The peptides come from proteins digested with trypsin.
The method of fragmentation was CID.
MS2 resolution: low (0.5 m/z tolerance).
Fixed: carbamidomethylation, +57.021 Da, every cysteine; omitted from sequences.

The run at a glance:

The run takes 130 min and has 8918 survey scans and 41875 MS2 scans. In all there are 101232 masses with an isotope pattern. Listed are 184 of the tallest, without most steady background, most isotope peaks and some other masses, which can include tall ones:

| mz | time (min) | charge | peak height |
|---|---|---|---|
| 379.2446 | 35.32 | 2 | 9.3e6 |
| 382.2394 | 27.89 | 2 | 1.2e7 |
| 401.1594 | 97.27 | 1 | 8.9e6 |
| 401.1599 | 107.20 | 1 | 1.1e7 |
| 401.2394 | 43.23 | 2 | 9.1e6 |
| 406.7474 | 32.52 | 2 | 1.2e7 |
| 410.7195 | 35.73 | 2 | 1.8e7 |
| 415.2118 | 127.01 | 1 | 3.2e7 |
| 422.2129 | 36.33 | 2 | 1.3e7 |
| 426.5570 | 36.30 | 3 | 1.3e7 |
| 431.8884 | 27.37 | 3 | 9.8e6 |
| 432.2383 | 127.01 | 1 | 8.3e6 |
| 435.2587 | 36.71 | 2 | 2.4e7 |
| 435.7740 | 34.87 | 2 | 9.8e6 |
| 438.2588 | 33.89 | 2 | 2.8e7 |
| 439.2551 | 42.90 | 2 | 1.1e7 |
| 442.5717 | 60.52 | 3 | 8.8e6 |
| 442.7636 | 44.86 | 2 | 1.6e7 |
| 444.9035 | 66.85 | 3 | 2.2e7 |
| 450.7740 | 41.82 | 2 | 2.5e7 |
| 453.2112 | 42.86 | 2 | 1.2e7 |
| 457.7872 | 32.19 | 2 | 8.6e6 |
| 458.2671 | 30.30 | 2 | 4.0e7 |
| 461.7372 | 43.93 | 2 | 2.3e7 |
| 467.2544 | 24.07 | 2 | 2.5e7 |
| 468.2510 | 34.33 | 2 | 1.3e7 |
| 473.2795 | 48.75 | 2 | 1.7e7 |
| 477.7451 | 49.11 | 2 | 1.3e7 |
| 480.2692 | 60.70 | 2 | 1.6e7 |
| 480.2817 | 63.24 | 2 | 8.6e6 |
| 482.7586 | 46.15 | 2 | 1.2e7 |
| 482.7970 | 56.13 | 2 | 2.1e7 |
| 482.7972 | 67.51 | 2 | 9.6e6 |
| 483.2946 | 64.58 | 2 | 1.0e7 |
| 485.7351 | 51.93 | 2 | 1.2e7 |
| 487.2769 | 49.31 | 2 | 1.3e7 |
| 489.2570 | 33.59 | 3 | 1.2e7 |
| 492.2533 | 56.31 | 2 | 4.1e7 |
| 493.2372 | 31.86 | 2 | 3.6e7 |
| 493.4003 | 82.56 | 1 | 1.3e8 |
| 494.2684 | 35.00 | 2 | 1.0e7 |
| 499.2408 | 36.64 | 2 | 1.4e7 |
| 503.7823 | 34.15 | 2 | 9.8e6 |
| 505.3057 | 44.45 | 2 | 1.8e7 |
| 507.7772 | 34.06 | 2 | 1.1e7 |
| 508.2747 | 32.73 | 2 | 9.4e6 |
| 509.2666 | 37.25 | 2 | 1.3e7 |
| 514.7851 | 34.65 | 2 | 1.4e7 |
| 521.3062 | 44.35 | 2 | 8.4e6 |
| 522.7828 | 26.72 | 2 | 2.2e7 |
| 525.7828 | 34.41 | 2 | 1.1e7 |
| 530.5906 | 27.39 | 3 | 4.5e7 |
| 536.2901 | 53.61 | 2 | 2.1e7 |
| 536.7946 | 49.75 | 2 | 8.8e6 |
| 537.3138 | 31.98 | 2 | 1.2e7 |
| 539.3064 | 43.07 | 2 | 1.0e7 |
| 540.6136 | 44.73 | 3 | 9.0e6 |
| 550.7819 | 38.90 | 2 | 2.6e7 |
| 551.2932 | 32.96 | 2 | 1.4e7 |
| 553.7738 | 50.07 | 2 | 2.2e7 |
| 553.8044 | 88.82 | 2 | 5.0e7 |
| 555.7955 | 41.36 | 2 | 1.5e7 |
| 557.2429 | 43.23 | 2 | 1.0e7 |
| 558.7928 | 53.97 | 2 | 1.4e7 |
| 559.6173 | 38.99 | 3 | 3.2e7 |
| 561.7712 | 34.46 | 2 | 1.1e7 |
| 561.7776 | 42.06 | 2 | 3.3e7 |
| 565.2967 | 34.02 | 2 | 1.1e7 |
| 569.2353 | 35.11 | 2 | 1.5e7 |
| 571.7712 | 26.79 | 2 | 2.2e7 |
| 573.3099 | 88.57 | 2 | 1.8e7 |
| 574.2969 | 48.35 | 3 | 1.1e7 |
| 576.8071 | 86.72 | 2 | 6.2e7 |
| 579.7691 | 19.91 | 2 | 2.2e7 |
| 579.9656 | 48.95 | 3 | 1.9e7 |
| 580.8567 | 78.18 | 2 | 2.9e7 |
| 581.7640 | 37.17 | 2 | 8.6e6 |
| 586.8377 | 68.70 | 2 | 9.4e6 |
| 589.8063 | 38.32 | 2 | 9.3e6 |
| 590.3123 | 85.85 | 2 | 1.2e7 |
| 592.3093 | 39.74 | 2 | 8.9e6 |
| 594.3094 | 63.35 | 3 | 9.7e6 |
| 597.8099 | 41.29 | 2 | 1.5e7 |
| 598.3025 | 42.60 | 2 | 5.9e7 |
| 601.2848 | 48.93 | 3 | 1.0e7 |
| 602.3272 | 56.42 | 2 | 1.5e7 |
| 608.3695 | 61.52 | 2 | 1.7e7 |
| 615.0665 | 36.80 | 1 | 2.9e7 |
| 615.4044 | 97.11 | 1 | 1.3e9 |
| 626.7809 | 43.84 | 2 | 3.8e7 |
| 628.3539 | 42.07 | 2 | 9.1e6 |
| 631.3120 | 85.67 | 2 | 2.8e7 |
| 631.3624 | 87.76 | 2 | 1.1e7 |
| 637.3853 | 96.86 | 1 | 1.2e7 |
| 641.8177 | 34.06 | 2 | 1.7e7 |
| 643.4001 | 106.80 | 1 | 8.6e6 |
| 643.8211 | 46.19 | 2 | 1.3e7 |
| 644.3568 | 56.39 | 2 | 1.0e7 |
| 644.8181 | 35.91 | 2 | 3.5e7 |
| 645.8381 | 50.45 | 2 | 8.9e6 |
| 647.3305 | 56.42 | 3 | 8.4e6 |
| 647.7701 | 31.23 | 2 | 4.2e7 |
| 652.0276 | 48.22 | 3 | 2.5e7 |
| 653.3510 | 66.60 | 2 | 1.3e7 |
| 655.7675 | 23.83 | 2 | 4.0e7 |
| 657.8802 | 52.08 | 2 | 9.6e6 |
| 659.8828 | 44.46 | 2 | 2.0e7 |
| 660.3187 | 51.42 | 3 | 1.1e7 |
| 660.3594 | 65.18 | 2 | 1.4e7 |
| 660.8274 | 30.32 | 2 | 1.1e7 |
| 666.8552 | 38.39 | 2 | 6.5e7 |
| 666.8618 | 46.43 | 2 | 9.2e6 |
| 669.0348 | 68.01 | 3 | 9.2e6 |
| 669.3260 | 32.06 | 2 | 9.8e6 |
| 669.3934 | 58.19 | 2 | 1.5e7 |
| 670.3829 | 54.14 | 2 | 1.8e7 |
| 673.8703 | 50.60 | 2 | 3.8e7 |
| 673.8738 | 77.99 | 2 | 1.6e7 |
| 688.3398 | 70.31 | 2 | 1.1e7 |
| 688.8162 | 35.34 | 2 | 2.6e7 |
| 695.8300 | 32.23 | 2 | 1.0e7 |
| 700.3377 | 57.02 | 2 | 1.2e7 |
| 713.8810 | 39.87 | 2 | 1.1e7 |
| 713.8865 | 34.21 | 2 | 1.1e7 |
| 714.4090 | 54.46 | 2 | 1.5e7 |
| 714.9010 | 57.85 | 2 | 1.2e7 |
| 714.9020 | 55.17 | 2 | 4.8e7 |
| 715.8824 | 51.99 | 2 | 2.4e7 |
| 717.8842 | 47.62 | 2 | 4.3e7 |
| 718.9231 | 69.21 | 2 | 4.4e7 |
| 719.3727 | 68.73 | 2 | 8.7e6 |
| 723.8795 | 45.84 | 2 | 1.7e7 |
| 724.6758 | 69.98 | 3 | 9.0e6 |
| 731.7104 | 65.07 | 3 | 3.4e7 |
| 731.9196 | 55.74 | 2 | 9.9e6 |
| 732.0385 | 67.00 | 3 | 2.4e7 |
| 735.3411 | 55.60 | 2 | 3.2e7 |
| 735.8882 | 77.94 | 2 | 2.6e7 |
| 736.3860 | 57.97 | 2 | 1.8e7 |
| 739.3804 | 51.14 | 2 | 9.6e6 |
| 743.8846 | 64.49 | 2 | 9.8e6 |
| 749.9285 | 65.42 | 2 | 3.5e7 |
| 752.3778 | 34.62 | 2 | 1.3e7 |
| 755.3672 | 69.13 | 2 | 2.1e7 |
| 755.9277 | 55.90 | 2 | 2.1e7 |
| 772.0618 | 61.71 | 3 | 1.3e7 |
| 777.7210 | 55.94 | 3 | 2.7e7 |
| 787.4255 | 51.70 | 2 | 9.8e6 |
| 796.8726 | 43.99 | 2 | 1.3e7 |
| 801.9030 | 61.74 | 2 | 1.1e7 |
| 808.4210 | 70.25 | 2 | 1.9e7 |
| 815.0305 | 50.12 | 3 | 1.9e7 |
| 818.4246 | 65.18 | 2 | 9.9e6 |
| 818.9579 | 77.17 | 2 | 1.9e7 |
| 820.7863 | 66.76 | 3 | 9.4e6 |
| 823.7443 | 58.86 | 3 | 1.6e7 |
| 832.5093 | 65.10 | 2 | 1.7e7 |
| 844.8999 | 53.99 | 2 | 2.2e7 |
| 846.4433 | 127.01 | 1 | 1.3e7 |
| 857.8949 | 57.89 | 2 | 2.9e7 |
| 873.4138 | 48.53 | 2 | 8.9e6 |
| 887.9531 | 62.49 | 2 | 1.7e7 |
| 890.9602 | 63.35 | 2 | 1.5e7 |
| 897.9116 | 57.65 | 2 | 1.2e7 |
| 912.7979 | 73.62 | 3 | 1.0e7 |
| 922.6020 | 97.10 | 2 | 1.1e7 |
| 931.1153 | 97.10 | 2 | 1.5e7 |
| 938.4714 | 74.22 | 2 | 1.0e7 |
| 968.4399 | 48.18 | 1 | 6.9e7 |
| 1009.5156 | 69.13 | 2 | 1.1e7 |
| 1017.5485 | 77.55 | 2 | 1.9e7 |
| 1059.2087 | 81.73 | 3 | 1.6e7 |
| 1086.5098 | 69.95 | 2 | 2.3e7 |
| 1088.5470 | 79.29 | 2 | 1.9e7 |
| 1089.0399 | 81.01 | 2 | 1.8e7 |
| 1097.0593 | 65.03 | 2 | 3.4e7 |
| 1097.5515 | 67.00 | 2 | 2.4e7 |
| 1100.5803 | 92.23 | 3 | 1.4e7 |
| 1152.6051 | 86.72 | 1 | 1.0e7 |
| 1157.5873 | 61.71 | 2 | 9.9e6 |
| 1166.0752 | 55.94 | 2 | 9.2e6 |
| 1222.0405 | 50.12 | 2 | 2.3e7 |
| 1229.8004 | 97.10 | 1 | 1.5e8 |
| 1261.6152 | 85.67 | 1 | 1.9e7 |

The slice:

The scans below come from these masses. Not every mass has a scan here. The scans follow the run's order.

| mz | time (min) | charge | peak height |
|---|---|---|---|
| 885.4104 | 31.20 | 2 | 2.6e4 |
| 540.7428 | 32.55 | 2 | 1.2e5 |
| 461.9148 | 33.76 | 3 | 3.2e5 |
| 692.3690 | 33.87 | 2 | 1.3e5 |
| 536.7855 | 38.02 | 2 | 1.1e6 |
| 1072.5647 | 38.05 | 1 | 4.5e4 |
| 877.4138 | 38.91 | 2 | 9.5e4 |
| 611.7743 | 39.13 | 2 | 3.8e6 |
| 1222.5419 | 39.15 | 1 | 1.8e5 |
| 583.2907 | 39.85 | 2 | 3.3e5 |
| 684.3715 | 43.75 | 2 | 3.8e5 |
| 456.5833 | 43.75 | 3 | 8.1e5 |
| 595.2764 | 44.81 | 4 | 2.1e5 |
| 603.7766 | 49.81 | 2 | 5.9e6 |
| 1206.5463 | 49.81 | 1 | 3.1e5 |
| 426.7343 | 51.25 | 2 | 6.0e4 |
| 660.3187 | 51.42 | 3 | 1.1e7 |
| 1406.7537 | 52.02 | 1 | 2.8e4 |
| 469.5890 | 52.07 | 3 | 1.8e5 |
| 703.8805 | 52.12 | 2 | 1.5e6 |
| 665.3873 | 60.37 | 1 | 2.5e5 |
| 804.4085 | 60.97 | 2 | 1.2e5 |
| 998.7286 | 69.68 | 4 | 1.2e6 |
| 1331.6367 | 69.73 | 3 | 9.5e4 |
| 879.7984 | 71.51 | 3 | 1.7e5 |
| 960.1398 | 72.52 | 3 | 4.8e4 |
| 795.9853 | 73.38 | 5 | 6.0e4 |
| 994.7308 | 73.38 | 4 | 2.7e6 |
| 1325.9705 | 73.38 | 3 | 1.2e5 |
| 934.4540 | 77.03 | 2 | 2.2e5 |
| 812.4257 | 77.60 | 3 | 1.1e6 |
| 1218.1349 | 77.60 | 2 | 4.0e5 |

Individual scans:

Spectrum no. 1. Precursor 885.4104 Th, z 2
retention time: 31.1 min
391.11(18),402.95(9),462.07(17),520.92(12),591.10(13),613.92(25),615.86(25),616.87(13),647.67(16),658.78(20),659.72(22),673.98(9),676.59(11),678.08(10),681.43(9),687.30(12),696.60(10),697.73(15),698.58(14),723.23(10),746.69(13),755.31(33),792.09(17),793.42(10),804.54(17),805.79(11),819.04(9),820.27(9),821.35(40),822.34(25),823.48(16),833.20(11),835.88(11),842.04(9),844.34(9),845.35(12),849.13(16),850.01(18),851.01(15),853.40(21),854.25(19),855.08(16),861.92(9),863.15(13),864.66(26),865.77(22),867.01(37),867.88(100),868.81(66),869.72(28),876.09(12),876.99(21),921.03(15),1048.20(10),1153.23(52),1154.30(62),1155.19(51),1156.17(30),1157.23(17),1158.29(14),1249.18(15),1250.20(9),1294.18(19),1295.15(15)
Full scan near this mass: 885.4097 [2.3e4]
Likeliest peptide: IFIM[Oxidation]SNQQNSEASER
Posterior probability: 0.99
Not ruled out: none
Marked peaks:
391.11,y3+
462.07,y4+
591.10,y5+
678.08,y6+
755.31,y13++
792.09,y7+
833.20,b7-NH3+
1048.20,y9+

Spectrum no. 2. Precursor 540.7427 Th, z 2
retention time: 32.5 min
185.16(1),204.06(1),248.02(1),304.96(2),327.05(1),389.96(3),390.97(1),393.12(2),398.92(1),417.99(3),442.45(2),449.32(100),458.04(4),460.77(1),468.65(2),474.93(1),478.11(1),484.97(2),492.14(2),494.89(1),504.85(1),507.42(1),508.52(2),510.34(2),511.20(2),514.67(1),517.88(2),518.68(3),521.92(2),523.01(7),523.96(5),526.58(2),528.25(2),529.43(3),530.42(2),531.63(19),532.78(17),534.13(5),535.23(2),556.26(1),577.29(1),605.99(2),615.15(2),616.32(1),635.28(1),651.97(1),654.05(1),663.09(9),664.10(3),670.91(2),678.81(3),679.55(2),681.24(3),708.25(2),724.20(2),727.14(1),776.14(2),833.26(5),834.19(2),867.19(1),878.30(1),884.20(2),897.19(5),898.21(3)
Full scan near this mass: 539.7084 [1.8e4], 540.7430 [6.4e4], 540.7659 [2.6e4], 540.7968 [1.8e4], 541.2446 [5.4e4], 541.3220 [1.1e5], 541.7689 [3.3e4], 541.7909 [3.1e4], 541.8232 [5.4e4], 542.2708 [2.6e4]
Likeliest peptide: CSGLGSEWGK
Posterior probability: 0.90
Not ruled out: none
Marked peaks:
304.96,b3+
417.99,b4+
531.63,precursor-H2O++
534.13,a6+
663.09,y6+
664.10,y6+ isotope
833.26,y8+
834.19,y8+ isotope

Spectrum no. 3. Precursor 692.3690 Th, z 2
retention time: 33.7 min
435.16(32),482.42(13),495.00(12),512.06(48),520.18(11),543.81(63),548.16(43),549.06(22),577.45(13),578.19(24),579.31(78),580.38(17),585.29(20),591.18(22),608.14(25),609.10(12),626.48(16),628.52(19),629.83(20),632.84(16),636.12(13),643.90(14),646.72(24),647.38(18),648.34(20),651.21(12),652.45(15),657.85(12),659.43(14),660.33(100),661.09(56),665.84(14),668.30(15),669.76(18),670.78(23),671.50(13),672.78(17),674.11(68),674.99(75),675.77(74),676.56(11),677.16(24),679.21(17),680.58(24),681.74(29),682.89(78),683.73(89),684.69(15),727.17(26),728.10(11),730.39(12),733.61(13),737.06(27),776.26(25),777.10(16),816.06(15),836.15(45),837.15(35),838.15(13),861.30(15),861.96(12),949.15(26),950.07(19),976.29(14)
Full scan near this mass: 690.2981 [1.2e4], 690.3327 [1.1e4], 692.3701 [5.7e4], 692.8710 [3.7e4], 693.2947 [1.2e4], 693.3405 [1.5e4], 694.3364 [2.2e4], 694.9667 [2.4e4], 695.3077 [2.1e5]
Likeliest peptide: LLAHLVEAEM[Oxidation]NK
Posterior probability: 0.99
Not ruled out: none
Marked peaks:
435.16,b4+
520.18,a5+
543.81,y9++
548.16,b5+
579.31,y10++
608.14,y5+
609.10,y5+ isotope
647.38,b6+
682.89,precursor-H2O++
737.06,y6+
776.26,b7+
777.10,b7+ isotope
836.15,y7+
949.15,y8+
950.07,y8+ isotope
976.29,b9+

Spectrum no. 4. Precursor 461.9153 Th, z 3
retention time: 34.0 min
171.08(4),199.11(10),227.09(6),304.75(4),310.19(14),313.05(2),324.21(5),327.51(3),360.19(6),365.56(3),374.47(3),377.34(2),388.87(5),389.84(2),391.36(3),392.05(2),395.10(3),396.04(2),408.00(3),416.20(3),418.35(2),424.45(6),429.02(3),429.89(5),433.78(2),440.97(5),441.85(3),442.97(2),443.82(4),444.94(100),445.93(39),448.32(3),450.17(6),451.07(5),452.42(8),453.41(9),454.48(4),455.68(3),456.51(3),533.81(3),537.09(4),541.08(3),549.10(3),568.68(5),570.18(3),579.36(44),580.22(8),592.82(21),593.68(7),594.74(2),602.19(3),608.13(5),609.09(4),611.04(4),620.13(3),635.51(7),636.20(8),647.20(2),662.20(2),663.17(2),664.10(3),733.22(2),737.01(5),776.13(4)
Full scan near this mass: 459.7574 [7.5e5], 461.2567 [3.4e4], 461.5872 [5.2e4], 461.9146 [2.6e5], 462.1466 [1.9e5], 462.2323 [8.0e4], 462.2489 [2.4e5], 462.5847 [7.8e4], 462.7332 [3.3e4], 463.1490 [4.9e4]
Likeliest peptide: LLAHLVEAEM[Oxidation]NK
Posterior probability: 0.98
Not ruled out: none
Marked peaks:
199.11,a2+
227.09,b2+
408.00,y3+
537.09,y4+
579.36,y10++
608.13,y5+

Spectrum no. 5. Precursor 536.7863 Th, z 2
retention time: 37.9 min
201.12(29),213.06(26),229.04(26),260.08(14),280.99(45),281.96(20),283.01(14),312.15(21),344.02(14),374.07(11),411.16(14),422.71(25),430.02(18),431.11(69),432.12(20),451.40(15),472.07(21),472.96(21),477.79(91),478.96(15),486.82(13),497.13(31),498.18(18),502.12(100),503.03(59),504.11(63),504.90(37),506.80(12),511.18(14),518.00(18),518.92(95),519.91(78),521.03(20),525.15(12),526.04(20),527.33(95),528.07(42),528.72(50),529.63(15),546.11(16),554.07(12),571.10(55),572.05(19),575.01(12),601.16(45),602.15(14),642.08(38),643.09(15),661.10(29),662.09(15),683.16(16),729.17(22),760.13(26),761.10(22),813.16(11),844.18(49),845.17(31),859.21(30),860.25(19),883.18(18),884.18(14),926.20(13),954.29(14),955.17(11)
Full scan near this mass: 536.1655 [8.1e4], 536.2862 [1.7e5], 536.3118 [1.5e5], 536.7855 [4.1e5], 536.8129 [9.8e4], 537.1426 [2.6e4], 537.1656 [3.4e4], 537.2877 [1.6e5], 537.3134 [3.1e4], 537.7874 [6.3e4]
Likeliest peptide: DLDQVAGNIK
Posterior probability: 0.99
Not ruled out: none
Marked peaks:
229.04,b2+
260.08,y2+
344.02,b3+
374.07,y3+
422.71,y8++
431.11,y4+
432.12,y4+ isotope
472.07,b4+
502.12,y5+
527.33,precursor-H2O++
554.07,b5-NH3+
571.10,b5+
572.05,b5+ isotope
601.16,y6+
602.15,y6+ isotope
642.08,b6+
643.09,b6+ isotope
729.17,y7+
813.16,b8+
844.18,y8+
845.17,y8+ isotope
926.20,b9+

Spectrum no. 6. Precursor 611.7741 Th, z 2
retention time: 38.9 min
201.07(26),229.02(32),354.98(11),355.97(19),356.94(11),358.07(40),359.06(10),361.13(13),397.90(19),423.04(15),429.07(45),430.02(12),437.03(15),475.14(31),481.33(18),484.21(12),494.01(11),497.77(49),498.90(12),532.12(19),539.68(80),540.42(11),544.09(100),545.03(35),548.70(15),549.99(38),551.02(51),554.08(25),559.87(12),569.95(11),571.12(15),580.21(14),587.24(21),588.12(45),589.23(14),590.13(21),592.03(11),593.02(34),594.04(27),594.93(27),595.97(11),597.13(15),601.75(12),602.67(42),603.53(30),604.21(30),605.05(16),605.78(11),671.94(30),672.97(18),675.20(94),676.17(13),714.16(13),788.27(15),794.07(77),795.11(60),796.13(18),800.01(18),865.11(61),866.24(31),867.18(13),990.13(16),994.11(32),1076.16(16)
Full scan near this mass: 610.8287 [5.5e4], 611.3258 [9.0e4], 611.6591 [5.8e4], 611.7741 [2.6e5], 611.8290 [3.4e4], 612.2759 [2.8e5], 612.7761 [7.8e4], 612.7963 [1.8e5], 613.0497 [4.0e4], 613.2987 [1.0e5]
Likeliest peptide: DLEAWGGAM[Oxidation]EK
Posterior probability: 0.99
Not ruled out: none
Marked peaks:
201.07,a2+
229.02,b2+
358.07,b3+
359.06,b3+ isotope
423.04,y3+
429.07,b4+
430.02,b4+ isotope
494.01,y4+
497.77,y9++
551.02,y5+
554.08,y10++
590.13,y6-H2O+
597.13,b5-H2O+
602.67,precursor-H2O++
671.94,b6+
794.07,y7+
800.01,b8+
865.11,y8+
866.24,y8+ isotope
994.11,y9+
1076.16,b10+

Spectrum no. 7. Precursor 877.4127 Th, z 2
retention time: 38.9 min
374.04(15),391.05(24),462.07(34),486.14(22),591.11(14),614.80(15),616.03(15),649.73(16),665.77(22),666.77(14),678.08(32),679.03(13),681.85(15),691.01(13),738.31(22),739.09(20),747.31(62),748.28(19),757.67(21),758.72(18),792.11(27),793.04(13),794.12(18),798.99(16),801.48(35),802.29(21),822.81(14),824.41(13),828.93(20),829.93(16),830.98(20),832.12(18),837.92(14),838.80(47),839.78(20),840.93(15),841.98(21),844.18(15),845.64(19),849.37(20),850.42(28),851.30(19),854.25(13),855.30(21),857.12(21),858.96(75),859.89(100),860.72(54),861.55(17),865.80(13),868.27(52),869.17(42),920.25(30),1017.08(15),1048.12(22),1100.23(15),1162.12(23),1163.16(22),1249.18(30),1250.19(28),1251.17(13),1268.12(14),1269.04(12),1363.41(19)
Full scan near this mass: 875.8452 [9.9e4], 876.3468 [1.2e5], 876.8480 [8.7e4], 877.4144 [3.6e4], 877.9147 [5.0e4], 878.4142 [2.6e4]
Relative to scan 1, this peptide measures about 16.00 Da lighter. The peaks in common include that scan's y3+, y4+, y5+, y6+, y7+ and y9+. Moved by the same mass, divided by the ion's charge: that scan's y13++ to 747.31.
Likeliest peptide: IFIMSNQQNSEASER
Posterior probability: 0.99
Not ruled out: none
Marked peaks:
374.04,b3+
391.05,y3+
462.07,y4+
591.11,y5+
678.08,y6+
679.03,y6+ isotope
747.31,y13++
792.11,y7+
793.04,y7+ isotope
868.27,precursor-H2O++
920.25,y8+
1048.12,y9+
1162.12,y10+
1249.18,y11+
1250.19,y11+ isotope
1363.41,b12+

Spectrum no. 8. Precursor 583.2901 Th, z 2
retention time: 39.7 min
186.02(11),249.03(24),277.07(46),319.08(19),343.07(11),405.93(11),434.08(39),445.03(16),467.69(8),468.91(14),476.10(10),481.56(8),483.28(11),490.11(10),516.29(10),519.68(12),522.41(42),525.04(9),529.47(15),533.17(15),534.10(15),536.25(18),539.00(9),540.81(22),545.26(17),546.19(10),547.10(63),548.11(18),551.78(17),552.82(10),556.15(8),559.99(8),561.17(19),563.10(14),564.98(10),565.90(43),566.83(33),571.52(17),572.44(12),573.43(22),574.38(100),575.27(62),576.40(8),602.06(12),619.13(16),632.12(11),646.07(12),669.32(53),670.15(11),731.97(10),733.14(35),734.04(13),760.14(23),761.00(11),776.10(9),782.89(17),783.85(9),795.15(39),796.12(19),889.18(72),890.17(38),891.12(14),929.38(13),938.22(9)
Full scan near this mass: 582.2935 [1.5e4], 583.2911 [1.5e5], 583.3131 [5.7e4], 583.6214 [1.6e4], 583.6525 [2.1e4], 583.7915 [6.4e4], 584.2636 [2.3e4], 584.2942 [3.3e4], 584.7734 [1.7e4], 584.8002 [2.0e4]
Likeliest peptide: FEENVLDATK
Posterior probability: 0.99
Not ruled out: none
Marked peaks:
249.03,a2+
277.07,b2+
319.08,y3+
405.93,b3+
434.08,y4+
445.03,y8++
547.10,y5+
548.11,y5+ isotope
574.38,precursor-H2O++
602.06,b5-NH3+
619.13,b5+
646.07,y6+
760.14,y7+
761.00,y7+ isotope
889.18,y8+
890.17,y8+ isotope

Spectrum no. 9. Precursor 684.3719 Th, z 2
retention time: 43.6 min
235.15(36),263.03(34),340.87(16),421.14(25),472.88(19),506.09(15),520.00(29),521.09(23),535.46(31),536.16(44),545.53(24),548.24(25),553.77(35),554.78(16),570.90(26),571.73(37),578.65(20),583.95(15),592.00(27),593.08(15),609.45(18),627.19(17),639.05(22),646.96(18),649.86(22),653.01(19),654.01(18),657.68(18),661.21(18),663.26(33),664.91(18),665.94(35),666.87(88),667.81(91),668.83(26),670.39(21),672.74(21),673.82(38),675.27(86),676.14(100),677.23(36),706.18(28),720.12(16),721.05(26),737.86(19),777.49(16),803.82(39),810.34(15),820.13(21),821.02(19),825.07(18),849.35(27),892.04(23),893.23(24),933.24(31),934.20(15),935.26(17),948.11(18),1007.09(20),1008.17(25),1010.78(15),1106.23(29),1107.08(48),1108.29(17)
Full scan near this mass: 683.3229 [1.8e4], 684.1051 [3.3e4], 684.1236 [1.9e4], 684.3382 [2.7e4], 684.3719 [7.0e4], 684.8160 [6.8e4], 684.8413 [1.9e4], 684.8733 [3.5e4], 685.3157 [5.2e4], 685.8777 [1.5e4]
Against scan 3, this peptide measures about 15.99 Da lighter. Recurring here: that scan's b5+. Moved by the same mass, divided by the ion's charge: that scan's y5+ to 592.00, y6+ to 721.05, y7+ to 820.13, y8+ to 933.24, y9++ to 536.16.
Likeliest peptide: LLAHLVEAEMNK
Posterior probability: 0.98
Not ruled out: none
Marked peaks:
536.16,y9++
548.24,b5+
592.00,y5+
675.27,precursor-H2O++
676.14,precursor-NH3++
721.05,y6+
820.13,y7+
933.24,y8+
934.20,y8+ isotope

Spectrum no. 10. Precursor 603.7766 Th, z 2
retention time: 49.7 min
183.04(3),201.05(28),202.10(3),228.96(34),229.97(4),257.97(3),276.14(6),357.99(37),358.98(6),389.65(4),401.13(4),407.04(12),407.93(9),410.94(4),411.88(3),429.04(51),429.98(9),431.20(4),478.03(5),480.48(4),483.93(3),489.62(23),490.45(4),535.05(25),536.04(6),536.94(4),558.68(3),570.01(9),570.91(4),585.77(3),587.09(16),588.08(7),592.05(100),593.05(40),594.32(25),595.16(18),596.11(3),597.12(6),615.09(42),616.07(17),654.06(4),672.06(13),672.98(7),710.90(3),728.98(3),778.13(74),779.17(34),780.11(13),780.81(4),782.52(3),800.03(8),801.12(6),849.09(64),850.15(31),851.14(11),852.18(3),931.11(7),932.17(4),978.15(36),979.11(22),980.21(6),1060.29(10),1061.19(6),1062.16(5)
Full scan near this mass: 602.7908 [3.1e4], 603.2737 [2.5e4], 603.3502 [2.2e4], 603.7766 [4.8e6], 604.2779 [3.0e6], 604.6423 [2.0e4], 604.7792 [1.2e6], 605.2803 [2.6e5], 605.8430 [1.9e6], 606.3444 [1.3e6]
Against scan 6, this peptide measures about 15.99 Da lighter. The peaks in common include scan 6's b2+, b3+, b4+, b6+ and b8+. Moved by the same mass: scan 6's b10+ to 1060.29, y3+ to 407.04, y4+ to 478.03, y5+ to 535.05, y7+ to 778.13.
Likeliest peptide: DLEAWGGAMEK
Posterior probability: 0.99
Not ruled out: none
Marked peaks:
201.05,a2+
228.96,b2+
257.97,y2-H2O+
357.99,b3+
358.98,b3+ isotope
389.65,y7++
407.04,y3+
410.94,b4-H2O+
429.04,b4+
429.98,b4+ isotope
478.03,y4+
489.62,y9++
535.05,y5+
536.04,y5+ isotope
587.09,a5+
592.05,y6+
593.05,y6+ isotope
597.12,b5-H2O+
615.09,b5+
616.07,b5+ isotope
654.06,b6-H2O+
672.06,b6+
672.98,b6+ isotope
778.13,y7+
779.17,y7+ isotope
800.03,b8+
849.09,y8+
850.15,y8+ isotope
931.11,b9+
932.17,b9+ isotope
978.15,y9+
979.11,y9+ isotope
1060.29,b10+
1061.19,b10+ isotope

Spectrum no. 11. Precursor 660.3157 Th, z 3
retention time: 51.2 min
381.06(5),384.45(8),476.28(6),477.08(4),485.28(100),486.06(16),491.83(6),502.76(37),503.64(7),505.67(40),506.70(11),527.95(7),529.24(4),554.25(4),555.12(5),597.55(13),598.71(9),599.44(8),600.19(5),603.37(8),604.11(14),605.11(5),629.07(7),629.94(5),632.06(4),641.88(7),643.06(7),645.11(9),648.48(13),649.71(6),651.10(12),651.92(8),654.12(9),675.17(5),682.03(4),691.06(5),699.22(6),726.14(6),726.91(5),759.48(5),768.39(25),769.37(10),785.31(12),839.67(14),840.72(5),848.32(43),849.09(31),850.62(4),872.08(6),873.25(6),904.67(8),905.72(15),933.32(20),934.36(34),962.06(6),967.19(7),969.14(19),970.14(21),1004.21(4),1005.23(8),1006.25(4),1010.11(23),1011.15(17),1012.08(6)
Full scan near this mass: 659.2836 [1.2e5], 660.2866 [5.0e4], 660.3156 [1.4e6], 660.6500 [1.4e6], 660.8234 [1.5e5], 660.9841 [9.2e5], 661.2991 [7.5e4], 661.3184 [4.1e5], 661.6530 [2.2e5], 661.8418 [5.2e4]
Likeliest peptide: LGICGEHGGEPSSVAFFSK
Posterior probability: 0.99
Not ruled out: none
Marked peaks:
381.06,y3+
485.28,y9++
505.67,b10++
527.95,y4+
554.25,b11++
597.55,b12++ or y12-H2O++
654.12,precursor-H2O+++
675.17,y13++
726.14,b15++
768.39,y15++
785.31,y7+
848.32,y16++
872.08,y8+
904.67,y17++
933.32,y18++
969.14,y9+
1010.11,b10+
1011.15,b10+ isotope

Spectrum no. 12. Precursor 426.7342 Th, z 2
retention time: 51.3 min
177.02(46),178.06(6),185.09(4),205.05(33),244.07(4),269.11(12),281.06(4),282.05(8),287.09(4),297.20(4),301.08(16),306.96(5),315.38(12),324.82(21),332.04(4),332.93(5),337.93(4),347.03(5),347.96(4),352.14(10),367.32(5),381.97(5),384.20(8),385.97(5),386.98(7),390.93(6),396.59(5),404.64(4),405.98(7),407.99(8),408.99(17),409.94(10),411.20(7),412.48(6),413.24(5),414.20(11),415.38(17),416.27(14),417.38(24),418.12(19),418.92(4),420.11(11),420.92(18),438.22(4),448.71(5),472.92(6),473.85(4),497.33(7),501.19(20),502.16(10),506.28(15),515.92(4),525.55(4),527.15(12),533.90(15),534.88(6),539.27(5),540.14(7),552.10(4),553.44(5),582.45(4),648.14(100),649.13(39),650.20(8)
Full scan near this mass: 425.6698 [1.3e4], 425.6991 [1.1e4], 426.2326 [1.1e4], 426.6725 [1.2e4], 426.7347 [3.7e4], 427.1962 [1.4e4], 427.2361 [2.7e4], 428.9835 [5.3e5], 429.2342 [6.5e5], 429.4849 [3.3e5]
Likeliest peptide: GFFSLGPK
Posterior probability: 0.99
Not ruled out: none
Marked peaks:
177.02,a2+
205.05,b2+
244.07,y2+
301.08,y3+
324.82,y6++
352.14,b3+
414.20,y4+
501.19,y5+
648.14,y6+
649.13,y6+ isotope

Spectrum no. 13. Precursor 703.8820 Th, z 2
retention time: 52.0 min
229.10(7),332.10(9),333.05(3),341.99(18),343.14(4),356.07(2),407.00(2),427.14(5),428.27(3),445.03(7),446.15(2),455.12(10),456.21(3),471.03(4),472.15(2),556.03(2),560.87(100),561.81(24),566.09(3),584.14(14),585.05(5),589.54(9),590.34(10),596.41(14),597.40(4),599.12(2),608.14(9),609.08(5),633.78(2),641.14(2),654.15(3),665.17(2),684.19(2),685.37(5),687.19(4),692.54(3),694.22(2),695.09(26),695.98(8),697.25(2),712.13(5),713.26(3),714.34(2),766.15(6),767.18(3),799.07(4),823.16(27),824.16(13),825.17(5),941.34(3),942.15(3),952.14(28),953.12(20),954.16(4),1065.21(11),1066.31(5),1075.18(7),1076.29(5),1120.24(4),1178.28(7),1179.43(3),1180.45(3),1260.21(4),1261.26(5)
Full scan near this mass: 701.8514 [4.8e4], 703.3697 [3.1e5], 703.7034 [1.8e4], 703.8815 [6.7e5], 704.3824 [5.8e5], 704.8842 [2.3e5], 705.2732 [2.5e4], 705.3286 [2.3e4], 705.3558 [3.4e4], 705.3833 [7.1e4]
Likeliest peptide: VELIEGASYLGQK
Posterior probability: 0.99
Not ruled out: none
Marked peaks:
332.10,y3+
341.99,b3+
445.03,y4+
446.15,y4+ isotope
455.12,b4+
456.21,b4+ isotope
556.03,a5+
566.09,b5-H2O+
584.14,b5+
585.05,b5+ isotope
589.54,y11++
608.14,y5+
609.08,y5+ isotope
641.14,b6+
654.15,y12++
684.19,a7+
694.22,b7-H2O+
695.09,y6+
695.98,y6+ isotope
712.13,b7+
766.15,y7+
767.18,y7+ isotope
799.07,b8+
823.16,y8+
824.16,y8+ isotope
952.14,y9+
953.12,y9+ isotope
1065.21,y10+
1066.31,y10+ isotope
1075.18,b10+
1076.29,b10+ isotope
1178.28,y11+
1179.43,y11+ isotope

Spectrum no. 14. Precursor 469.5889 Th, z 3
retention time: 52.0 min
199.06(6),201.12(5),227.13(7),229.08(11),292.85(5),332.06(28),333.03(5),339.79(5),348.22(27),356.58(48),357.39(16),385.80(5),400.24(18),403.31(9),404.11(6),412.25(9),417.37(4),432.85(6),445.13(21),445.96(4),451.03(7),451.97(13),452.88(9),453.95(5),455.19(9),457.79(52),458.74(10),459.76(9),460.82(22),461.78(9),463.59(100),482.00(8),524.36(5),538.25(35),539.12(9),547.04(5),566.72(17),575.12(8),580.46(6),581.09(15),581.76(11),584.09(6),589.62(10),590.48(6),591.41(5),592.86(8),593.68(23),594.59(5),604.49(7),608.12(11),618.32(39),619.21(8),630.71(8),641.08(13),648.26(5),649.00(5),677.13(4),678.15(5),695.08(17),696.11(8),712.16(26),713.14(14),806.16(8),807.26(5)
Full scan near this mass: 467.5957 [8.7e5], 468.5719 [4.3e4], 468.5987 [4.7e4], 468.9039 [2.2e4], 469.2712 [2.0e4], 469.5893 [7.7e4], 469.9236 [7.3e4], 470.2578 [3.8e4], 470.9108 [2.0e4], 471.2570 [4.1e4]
Same neutral mass as scan 13, at another charge and at about the same time. Shared peaks include scan 13's b5+, b6+, b7+, y3+, y4+, y5+, y6+ and y11++.
Likeliest peptide: VELIEGASYLGQK
Posterior probability: 0.99
Not ruled out: none
Marked peaks:
229.08,b2+
332.06,y3+
348.22,y6++
356.58,b7++
400.24,b8++
412.25,y8++
445.13,y4+
445.96,y4+ isotope
455.19,b4+
463.59,precursor-H2O+++
482.00,b9++
538.25,b10++
566.72,b11++
584.09,b5+
589.62,y11++
608.12,y5+
630.71,b12++
641.08,b6+
695.08,y6+
696.11,y6+ isotope
712.16,b7+
713.14,b7+ isotope

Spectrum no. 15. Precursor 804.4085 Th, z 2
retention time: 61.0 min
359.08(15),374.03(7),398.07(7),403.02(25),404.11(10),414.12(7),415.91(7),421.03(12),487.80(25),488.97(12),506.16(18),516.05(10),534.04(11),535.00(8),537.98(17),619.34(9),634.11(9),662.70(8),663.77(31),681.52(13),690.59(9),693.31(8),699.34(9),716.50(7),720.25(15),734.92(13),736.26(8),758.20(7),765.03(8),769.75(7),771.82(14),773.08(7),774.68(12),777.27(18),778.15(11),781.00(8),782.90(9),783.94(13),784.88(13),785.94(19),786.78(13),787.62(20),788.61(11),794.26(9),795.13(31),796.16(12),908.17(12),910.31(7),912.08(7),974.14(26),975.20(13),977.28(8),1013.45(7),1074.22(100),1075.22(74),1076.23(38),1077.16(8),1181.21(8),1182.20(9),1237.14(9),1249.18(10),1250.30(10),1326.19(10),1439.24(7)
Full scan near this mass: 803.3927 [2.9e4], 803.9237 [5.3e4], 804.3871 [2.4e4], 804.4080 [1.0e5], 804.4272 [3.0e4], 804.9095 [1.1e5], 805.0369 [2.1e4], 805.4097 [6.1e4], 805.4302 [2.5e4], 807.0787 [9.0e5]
Likeliest peptide: LGISYPELTEMQAR
Posterior probability: 0.70
Not ruled out: none
Marked peaks:
374.03,y3+
506.16,a5+
516.05,b5-H2O+
534.04,b5+
619.34,y10++
634.11,y5+
662.70,y11++
734.92,y6+
795.13,precursor-H2O++
974.14,b9+
975.20,b9+ isotope
977.28,y8+
1074.22,y9+
1075.22,y9+ isotope
1237.14,y10+

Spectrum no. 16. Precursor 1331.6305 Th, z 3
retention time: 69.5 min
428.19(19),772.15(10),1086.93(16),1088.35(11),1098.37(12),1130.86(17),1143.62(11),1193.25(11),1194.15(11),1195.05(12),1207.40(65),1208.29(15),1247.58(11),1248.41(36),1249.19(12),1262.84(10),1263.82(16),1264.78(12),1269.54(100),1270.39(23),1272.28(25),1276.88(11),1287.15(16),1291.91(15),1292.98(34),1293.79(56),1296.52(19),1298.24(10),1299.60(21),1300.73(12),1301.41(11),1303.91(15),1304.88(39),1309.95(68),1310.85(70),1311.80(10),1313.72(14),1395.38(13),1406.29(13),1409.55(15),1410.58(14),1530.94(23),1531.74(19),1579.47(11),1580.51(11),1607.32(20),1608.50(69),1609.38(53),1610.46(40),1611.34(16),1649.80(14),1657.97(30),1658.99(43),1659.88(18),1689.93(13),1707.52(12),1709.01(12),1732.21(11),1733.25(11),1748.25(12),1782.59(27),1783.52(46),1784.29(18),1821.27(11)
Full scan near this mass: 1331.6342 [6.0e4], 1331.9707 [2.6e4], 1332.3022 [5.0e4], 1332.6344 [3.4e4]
Likeliest peptide: DAPM[Oxidation]FVVGVNEHEYKPDLDIVSN[Deamidated]ASCTTNCLAPLAK
Posterior probability: 0.75
Not ruled out: DAPM[Oxidation]FVVGVNEHEYKPDLDIVSNASCTTN[Deamidated]CLAPLAK - 0.10
Marked peaks, assuming the first:
428.19,y4+
772.15,y7+
1086.93,b19++
1088.35,y10+
1130.86,y21++
1143.62,b20++
1193.25,b21++
1195.05,y22++
1248.41,y11+
1269.54,y34+++
1293.79,b23++
1406.29,y13+
1409.55,y25++
1530.94,y27++
1608.50,y15+
1649.80,y30-H2O++
1658.99,y30++
1707.52,y16+
1748.25,b31++
1783.52,b32++

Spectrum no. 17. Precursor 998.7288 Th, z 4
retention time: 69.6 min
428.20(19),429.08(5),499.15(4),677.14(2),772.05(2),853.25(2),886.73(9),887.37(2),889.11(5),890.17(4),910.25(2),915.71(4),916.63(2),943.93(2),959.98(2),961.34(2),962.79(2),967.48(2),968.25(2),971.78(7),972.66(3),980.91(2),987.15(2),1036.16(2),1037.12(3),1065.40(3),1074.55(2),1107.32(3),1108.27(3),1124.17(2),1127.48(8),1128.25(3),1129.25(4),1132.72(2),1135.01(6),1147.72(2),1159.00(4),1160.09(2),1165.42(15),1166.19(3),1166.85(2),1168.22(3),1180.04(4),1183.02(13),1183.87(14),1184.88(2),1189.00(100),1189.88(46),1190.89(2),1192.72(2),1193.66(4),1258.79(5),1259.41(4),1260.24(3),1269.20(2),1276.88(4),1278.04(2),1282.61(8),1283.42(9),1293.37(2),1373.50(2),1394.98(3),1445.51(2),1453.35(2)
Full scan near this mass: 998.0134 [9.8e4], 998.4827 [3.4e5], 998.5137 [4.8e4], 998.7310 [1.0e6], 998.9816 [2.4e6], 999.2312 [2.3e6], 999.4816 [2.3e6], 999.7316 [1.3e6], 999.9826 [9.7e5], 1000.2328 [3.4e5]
Likeliest peptide: DAPM[Oxidation]FVVGVNEHEYKPDLDIVSNASCTTNCLAPLAK
Posterior probability: 0.90
Not ruled out: none
Marked peaks:
428.20,y4+
429.08,y4+ isotope
499.15,y5+
677.14,b6+
886.73,b24+++ or y8+
1165.42,b31+++
1183.02,b32-H2O+++
1183.87,b21-H2O++
1189.00,b32+++

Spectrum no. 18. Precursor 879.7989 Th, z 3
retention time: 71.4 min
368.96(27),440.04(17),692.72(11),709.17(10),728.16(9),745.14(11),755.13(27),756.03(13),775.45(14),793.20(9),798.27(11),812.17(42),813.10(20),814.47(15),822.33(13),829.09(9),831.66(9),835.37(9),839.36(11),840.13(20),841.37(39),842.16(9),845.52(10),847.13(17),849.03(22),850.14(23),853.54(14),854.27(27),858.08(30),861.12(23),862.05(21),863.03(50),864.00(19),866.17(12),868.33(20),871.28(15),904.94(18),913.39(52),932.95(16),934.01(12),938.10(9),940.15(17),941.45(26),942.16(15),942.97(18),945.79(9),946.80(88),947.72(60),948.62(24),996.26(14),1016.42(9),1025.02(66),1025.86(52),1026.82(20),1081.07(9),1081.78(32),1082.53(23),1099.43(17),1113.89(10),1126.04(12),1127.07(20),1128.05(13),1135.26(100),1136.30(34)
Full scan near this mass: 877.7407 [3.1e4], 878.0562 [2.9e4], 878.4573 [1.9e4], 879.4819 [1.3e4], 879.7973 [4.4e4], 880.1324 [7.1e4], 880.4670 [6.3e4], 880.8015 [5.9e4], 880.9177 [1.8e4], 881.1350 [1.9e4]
Likeliest peptide: SSTSLLGVPLGHNSSFLQGPAFAPPR
Posterior probability: 0.99
Not ruled out: none
Marked peaks:
368.96,y3+
440.04,y4+
745.14,b8+ or y14++
755.13,y7+
756.03,y7+ isotope
812.17,y8+
813.10,y8+ isotope
913.39,b18++
940.15,y9+
942.16,b19++
946.80,y18++
996.26,y19++
1025.02,y20++
1081.78,y21++
1099.43,b22++
1135.26,b23++

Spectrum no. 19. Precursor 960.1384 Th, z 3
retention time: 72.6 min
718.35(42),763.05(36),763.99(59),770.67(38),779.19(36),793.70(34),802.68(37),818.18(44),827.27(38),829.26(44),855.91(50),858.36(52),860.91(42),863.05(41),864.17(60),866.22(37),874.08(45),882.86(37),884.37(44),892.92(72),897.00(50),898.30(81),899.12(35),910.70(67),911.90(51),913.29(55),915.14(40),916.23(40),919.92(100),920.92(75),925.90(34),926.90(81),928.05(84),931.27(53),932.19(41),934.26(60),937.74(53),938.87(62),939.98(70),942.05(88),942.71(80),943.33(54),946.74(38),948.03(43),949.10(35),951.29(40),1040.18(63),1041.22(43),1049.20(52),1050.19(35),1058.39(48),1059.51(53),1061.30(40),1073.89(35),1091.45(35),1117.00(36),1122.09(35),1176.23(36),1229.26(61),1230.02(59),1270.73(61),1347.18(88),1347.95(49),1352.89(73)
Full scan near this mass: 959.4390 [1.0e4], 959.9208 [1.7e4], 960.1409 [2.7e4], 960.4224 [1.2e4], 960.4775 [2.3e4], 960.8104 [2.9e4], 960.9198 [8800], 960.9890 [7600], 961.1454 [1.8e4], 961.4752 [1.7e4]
Likeliest peptide: GQPVGTIAAYDHASEEVLNYDQVFVR
Posterior probability: 0.20
Not ruled out: GRAYDNDIGVDYFLYNAGAAATATLQK - 0.15
Marked peaks, assuming the first:
919.92,b18++
1347.18,y24++
1352.89,b25++

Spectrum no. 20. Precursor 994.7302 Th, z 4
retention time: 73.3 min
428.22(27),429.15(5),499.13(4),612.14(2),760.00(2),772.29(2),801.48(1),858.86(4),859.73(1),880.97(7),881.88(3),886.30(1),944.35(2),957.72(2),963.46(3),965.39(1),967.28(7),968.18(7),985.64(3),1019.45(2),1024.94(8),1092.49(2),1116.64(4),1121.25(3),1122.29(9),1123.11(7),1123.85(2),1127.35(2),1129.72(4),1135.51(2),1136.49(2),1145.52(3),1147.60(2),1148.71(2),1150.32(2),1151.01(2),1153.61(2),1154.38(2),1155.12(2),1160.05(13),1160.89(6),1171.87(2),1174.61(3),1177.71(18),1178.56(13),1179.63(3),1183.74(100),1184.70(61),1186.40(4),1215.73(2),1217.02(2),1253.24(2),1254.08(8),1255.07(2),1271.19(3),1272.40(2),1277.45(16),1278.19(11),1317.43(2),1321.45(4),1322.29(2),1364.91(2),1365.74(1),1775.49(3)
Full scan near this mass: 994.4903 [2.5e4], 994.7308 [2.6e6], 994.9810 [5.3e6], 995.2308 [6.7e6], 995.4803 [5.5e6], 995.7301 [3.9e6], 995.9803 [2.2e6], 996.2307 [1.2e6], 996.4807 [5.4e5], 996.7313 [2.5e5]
Relative to scan 17, this peptide measures about 15.99 Da lighter. The peaks in common include that scan's y4+ and y5+. Moved by the same mass, divided by the ion's charge: that scan's b31+++ to 1160.05, b32+++ to 1183.74.
Likeliest peptide: DAPMFVVGVNEHEYKPDLDIVSNASCTTNCLAPLAK
Posterior probability: 0.90
Not ruled out: none
Marked peaks:
428.22,y4+
429.15,y4+ isotope
499.13,y5+
858.86,b15++
968.18,y18++
1122.29,b30+++ or y21-NH3++
1160.05,b31+++
1177.71,b32-H2O+++
1183.74,b32+++
1254.08,b34+++
1277.45,b35+++
1321.45,b24++
1364.91,b25++

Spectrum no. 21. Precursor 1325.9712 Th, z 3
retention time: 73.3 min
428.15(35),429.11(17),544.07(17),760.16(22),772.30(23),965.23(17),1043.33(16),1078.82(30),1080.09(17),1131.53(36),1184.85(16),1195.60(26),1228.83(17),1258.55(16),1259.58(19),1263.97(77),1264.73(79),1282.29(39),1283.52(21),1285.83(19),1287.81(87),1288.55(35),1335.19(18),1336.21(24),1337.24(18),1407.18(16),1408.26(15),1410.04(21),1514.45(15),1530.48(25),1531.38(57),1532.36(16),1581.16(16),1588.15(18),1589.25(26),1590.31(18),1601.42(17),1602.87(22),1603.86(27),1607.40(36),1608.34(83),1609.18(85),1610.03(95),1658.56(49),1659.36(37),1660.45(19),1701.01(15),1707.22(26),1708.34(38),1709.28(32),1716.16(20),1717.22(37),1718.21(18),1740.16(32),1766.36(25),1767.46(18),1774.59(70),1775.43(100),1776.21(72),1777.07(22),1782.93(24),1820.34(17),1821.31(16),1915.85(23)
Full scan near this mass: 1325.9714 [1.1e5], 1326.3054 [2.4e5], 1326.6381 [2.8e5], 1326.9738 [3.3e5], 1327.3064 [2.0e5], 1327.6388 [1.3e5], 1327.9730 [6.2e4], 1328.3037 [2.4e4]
Likeliest peptide: DAPMFVVGVNEHEYKPDLDIVSNASCTTNCLAPLAK
Posterior probability: 0.90
Not ruled out: none
Marked peaks:
428.15,y4+
544.07,b5-H2O+
760.16,b7+
772.30,y7+
965.23,b17++
1078.82,b19++
1184.85,b21++
1228.83,b22++
1263.97,y34+++
1285.83,b23++
1287.81,y35+++
1530.48,y27++
1602.87,b29++
1607.40,y15+
1658.56,y30++
1774.59,b32++
1915.85,b35++

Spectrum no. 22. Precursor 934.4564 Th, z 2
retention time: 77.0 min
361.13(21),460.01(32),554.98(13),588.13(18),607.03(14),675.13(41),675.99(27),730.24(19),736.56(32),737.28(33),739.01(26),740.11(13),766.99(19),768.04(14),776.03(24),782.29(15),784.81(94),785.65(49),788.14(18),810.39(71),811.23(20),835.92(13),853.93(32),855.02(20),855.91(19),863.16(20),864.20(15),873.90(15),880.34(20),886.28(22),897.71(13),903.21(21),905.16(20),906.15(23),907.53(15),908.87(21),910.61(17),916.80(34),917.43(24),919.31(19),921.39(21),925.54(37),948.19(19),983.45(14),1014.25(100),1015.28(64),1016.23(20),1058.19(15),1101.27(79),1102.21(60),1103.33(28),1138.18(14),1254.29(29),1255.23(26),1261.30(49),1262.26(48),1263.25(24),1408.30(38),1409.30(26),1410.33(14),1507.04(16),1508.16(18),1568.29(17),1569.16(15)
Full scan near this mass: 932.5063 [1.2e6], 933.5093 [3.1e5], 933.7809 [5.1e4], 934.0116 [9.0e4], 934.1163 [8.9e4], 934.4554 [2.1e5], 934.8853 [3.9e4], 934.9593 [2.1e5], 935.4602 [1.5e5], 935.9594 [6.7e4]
Likeliest peptide: WLCFCSPELSNIITK
Posterior probability: 0.99
Not ruled out: none
Marked peaks:
361.13,y3+
460.01,b3+
588.13,y5+
607.03,b4+
675.13,y6+
739.01,a5+
766.99,b5+
784.81,y13++
788.14,y7+
835.92,b6-H2O+
853.93,b6+
855.02,b6+ isotope
917.43,y8+
925.54,precursor-H2O++
1014.25,y9+
1015.28,y9+ isotope
1101.27,y10+
1102.21,y10+ isotope
1261.30,y11+
1262.26,y11+ isotope
1408.30,y12+
1409.30,y12+ isotope
1568.29,y13+
1569.16,y13+ isotope

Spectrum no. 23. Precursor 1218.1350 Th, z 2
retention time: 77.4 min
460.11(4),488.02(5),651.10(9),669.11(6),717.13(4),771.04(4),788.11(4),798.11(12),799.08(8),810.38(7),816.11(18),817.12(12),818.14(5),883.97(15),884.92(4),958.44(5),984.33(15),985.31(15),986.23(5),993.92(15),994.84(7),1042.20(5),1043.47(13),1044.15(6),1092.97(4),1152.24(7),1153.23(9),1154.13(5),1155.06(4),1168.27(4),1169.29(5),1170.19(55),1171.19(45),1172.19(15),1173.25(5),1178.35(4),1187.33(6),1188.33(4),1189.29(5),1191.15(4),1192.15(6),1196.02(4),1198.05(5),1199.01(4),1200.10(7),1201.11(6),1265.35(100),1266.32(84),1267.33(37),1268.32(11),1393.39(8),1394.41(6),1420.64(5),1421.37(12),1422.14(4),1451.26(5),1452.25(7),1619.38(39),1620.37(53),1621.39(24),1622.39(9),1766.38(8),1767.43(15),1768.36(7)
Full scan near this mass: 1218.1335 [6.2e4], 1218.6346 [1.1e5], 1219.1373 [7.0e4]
Likeliest peptide: SYVVGYFPEQPPSPGSGLLSVVR
Posterior probability: 0.90
Not ruled out: none
Marked peaks:
460.11,y4+
488.02,b5-H2O+
651.10,b6-H2O+
788.11,a7+
798.11,b7-H2O+
799.08,b7-H2O+ isotope
810.38,y16++
816.11,b7+
817.12,b7+ isotope
883.97,y17++
984.33,y10+
993.92,y19++
1042.20,b9+
1043.47,y20++
1092.97,y21++
1152.24,b10-H2O+
1153.23,b10-NH3+
1154.13,b10-NH3+ isotope
1168.27,y12+
1170.19,b10+
1171.19,b10+ isotope
1265.35,y13+
1266.32,y13+ isotope
1393.39,y14+
1394.41,y14+ isotope
1451.26,b13+
1619.38,y16+

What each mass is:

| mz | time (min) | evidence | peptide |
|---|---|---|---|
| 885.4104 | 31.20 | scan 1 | IFIM[Oxidation]SNQQNSEASER |
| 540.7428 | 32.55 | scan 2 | CSGLGSEWGK |
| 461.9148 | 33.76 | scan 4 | LLAHLVEAEM[Oxidation]NK |
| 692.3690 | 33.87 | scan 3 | LLAHLVEAEM[Oxidation]NK |
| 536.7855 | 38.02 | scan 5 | DLDQVAGNIK |
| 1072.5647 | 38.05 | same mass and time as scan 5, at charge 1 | DLDQVAGNIK |
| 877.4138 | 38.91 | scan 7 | IFIMSNQQNSEASER |
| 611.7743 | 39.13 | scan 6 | DLEAWGGAM[Oxidation]EK |
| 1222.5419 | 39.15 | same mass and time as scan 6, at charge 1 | DLEAWGGAM[Oxidation]EK |
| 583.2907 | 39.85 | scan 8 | FEENVLDATK |
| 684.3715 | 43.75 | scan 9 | LLAHLVEAEMNK |
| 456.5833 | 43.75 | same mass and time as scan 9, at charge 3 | LLAHLVEAEMNK |
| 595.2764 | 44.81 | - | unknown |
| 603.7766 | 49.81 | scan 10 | DLEAWGGAMEK |
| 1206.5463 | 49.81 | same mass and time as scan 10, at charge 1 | DLEAWGGAMEK |
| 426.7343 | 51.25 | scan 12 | GFFSLGPK |
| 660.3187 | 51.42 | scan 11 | LGICGEHGGEPSSVAFFSK |
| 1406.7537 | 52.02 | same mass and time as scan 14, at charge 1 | VELIEGASYLGQK |
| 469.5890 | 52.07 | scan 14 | VELIEGASYLGQK |
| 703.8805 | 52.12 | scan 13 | VELIEGASYLGQK |
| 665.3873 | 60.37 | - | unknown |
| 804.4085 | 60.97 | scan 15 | LGISYPELTEMQAR (uncertain) |
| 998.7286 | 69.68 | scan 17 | DAPM[Oxidation]FVVGVNEHEYKPDLDIVSNASCTTNCLAPLAK |
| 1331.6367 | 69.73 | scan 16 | DAPM[Oxidation]FVVGVNEHEYKPDLDIVSN[Deamidated]ASCTTNCLAPLAK (site uncertain) |
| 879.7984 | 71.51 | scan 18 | SSTSLLGVPLGHNSSFLQGPAFAPPR |
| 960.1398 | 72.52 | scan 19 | GQPVGTIAAYDHASEEVLNYDQVFVR (only a guess) |
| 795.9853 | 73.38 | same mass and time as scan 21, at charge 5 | DAPMFVVGVNEHEYKPDLDIVSNASCTTNCLAPLAK |
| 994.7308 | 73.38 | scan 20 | DAPMFVVGVNEHEYKPDLDIVSNASCTTNCLAPLAK |
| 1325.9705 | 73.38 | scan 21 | DAPMFVVGVNEHEYKPDLDIVSNASCTTNCLAPLAK |
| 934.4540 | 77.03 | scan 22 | WLCFCSPELSNIITK |
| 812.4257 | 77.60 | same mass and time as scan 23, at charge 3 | SYVVGYFPEQPPSPGSGLLSVVR |
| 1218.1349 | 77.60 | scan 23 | SYVVGYFPEQPPSPGSGLLSVVR |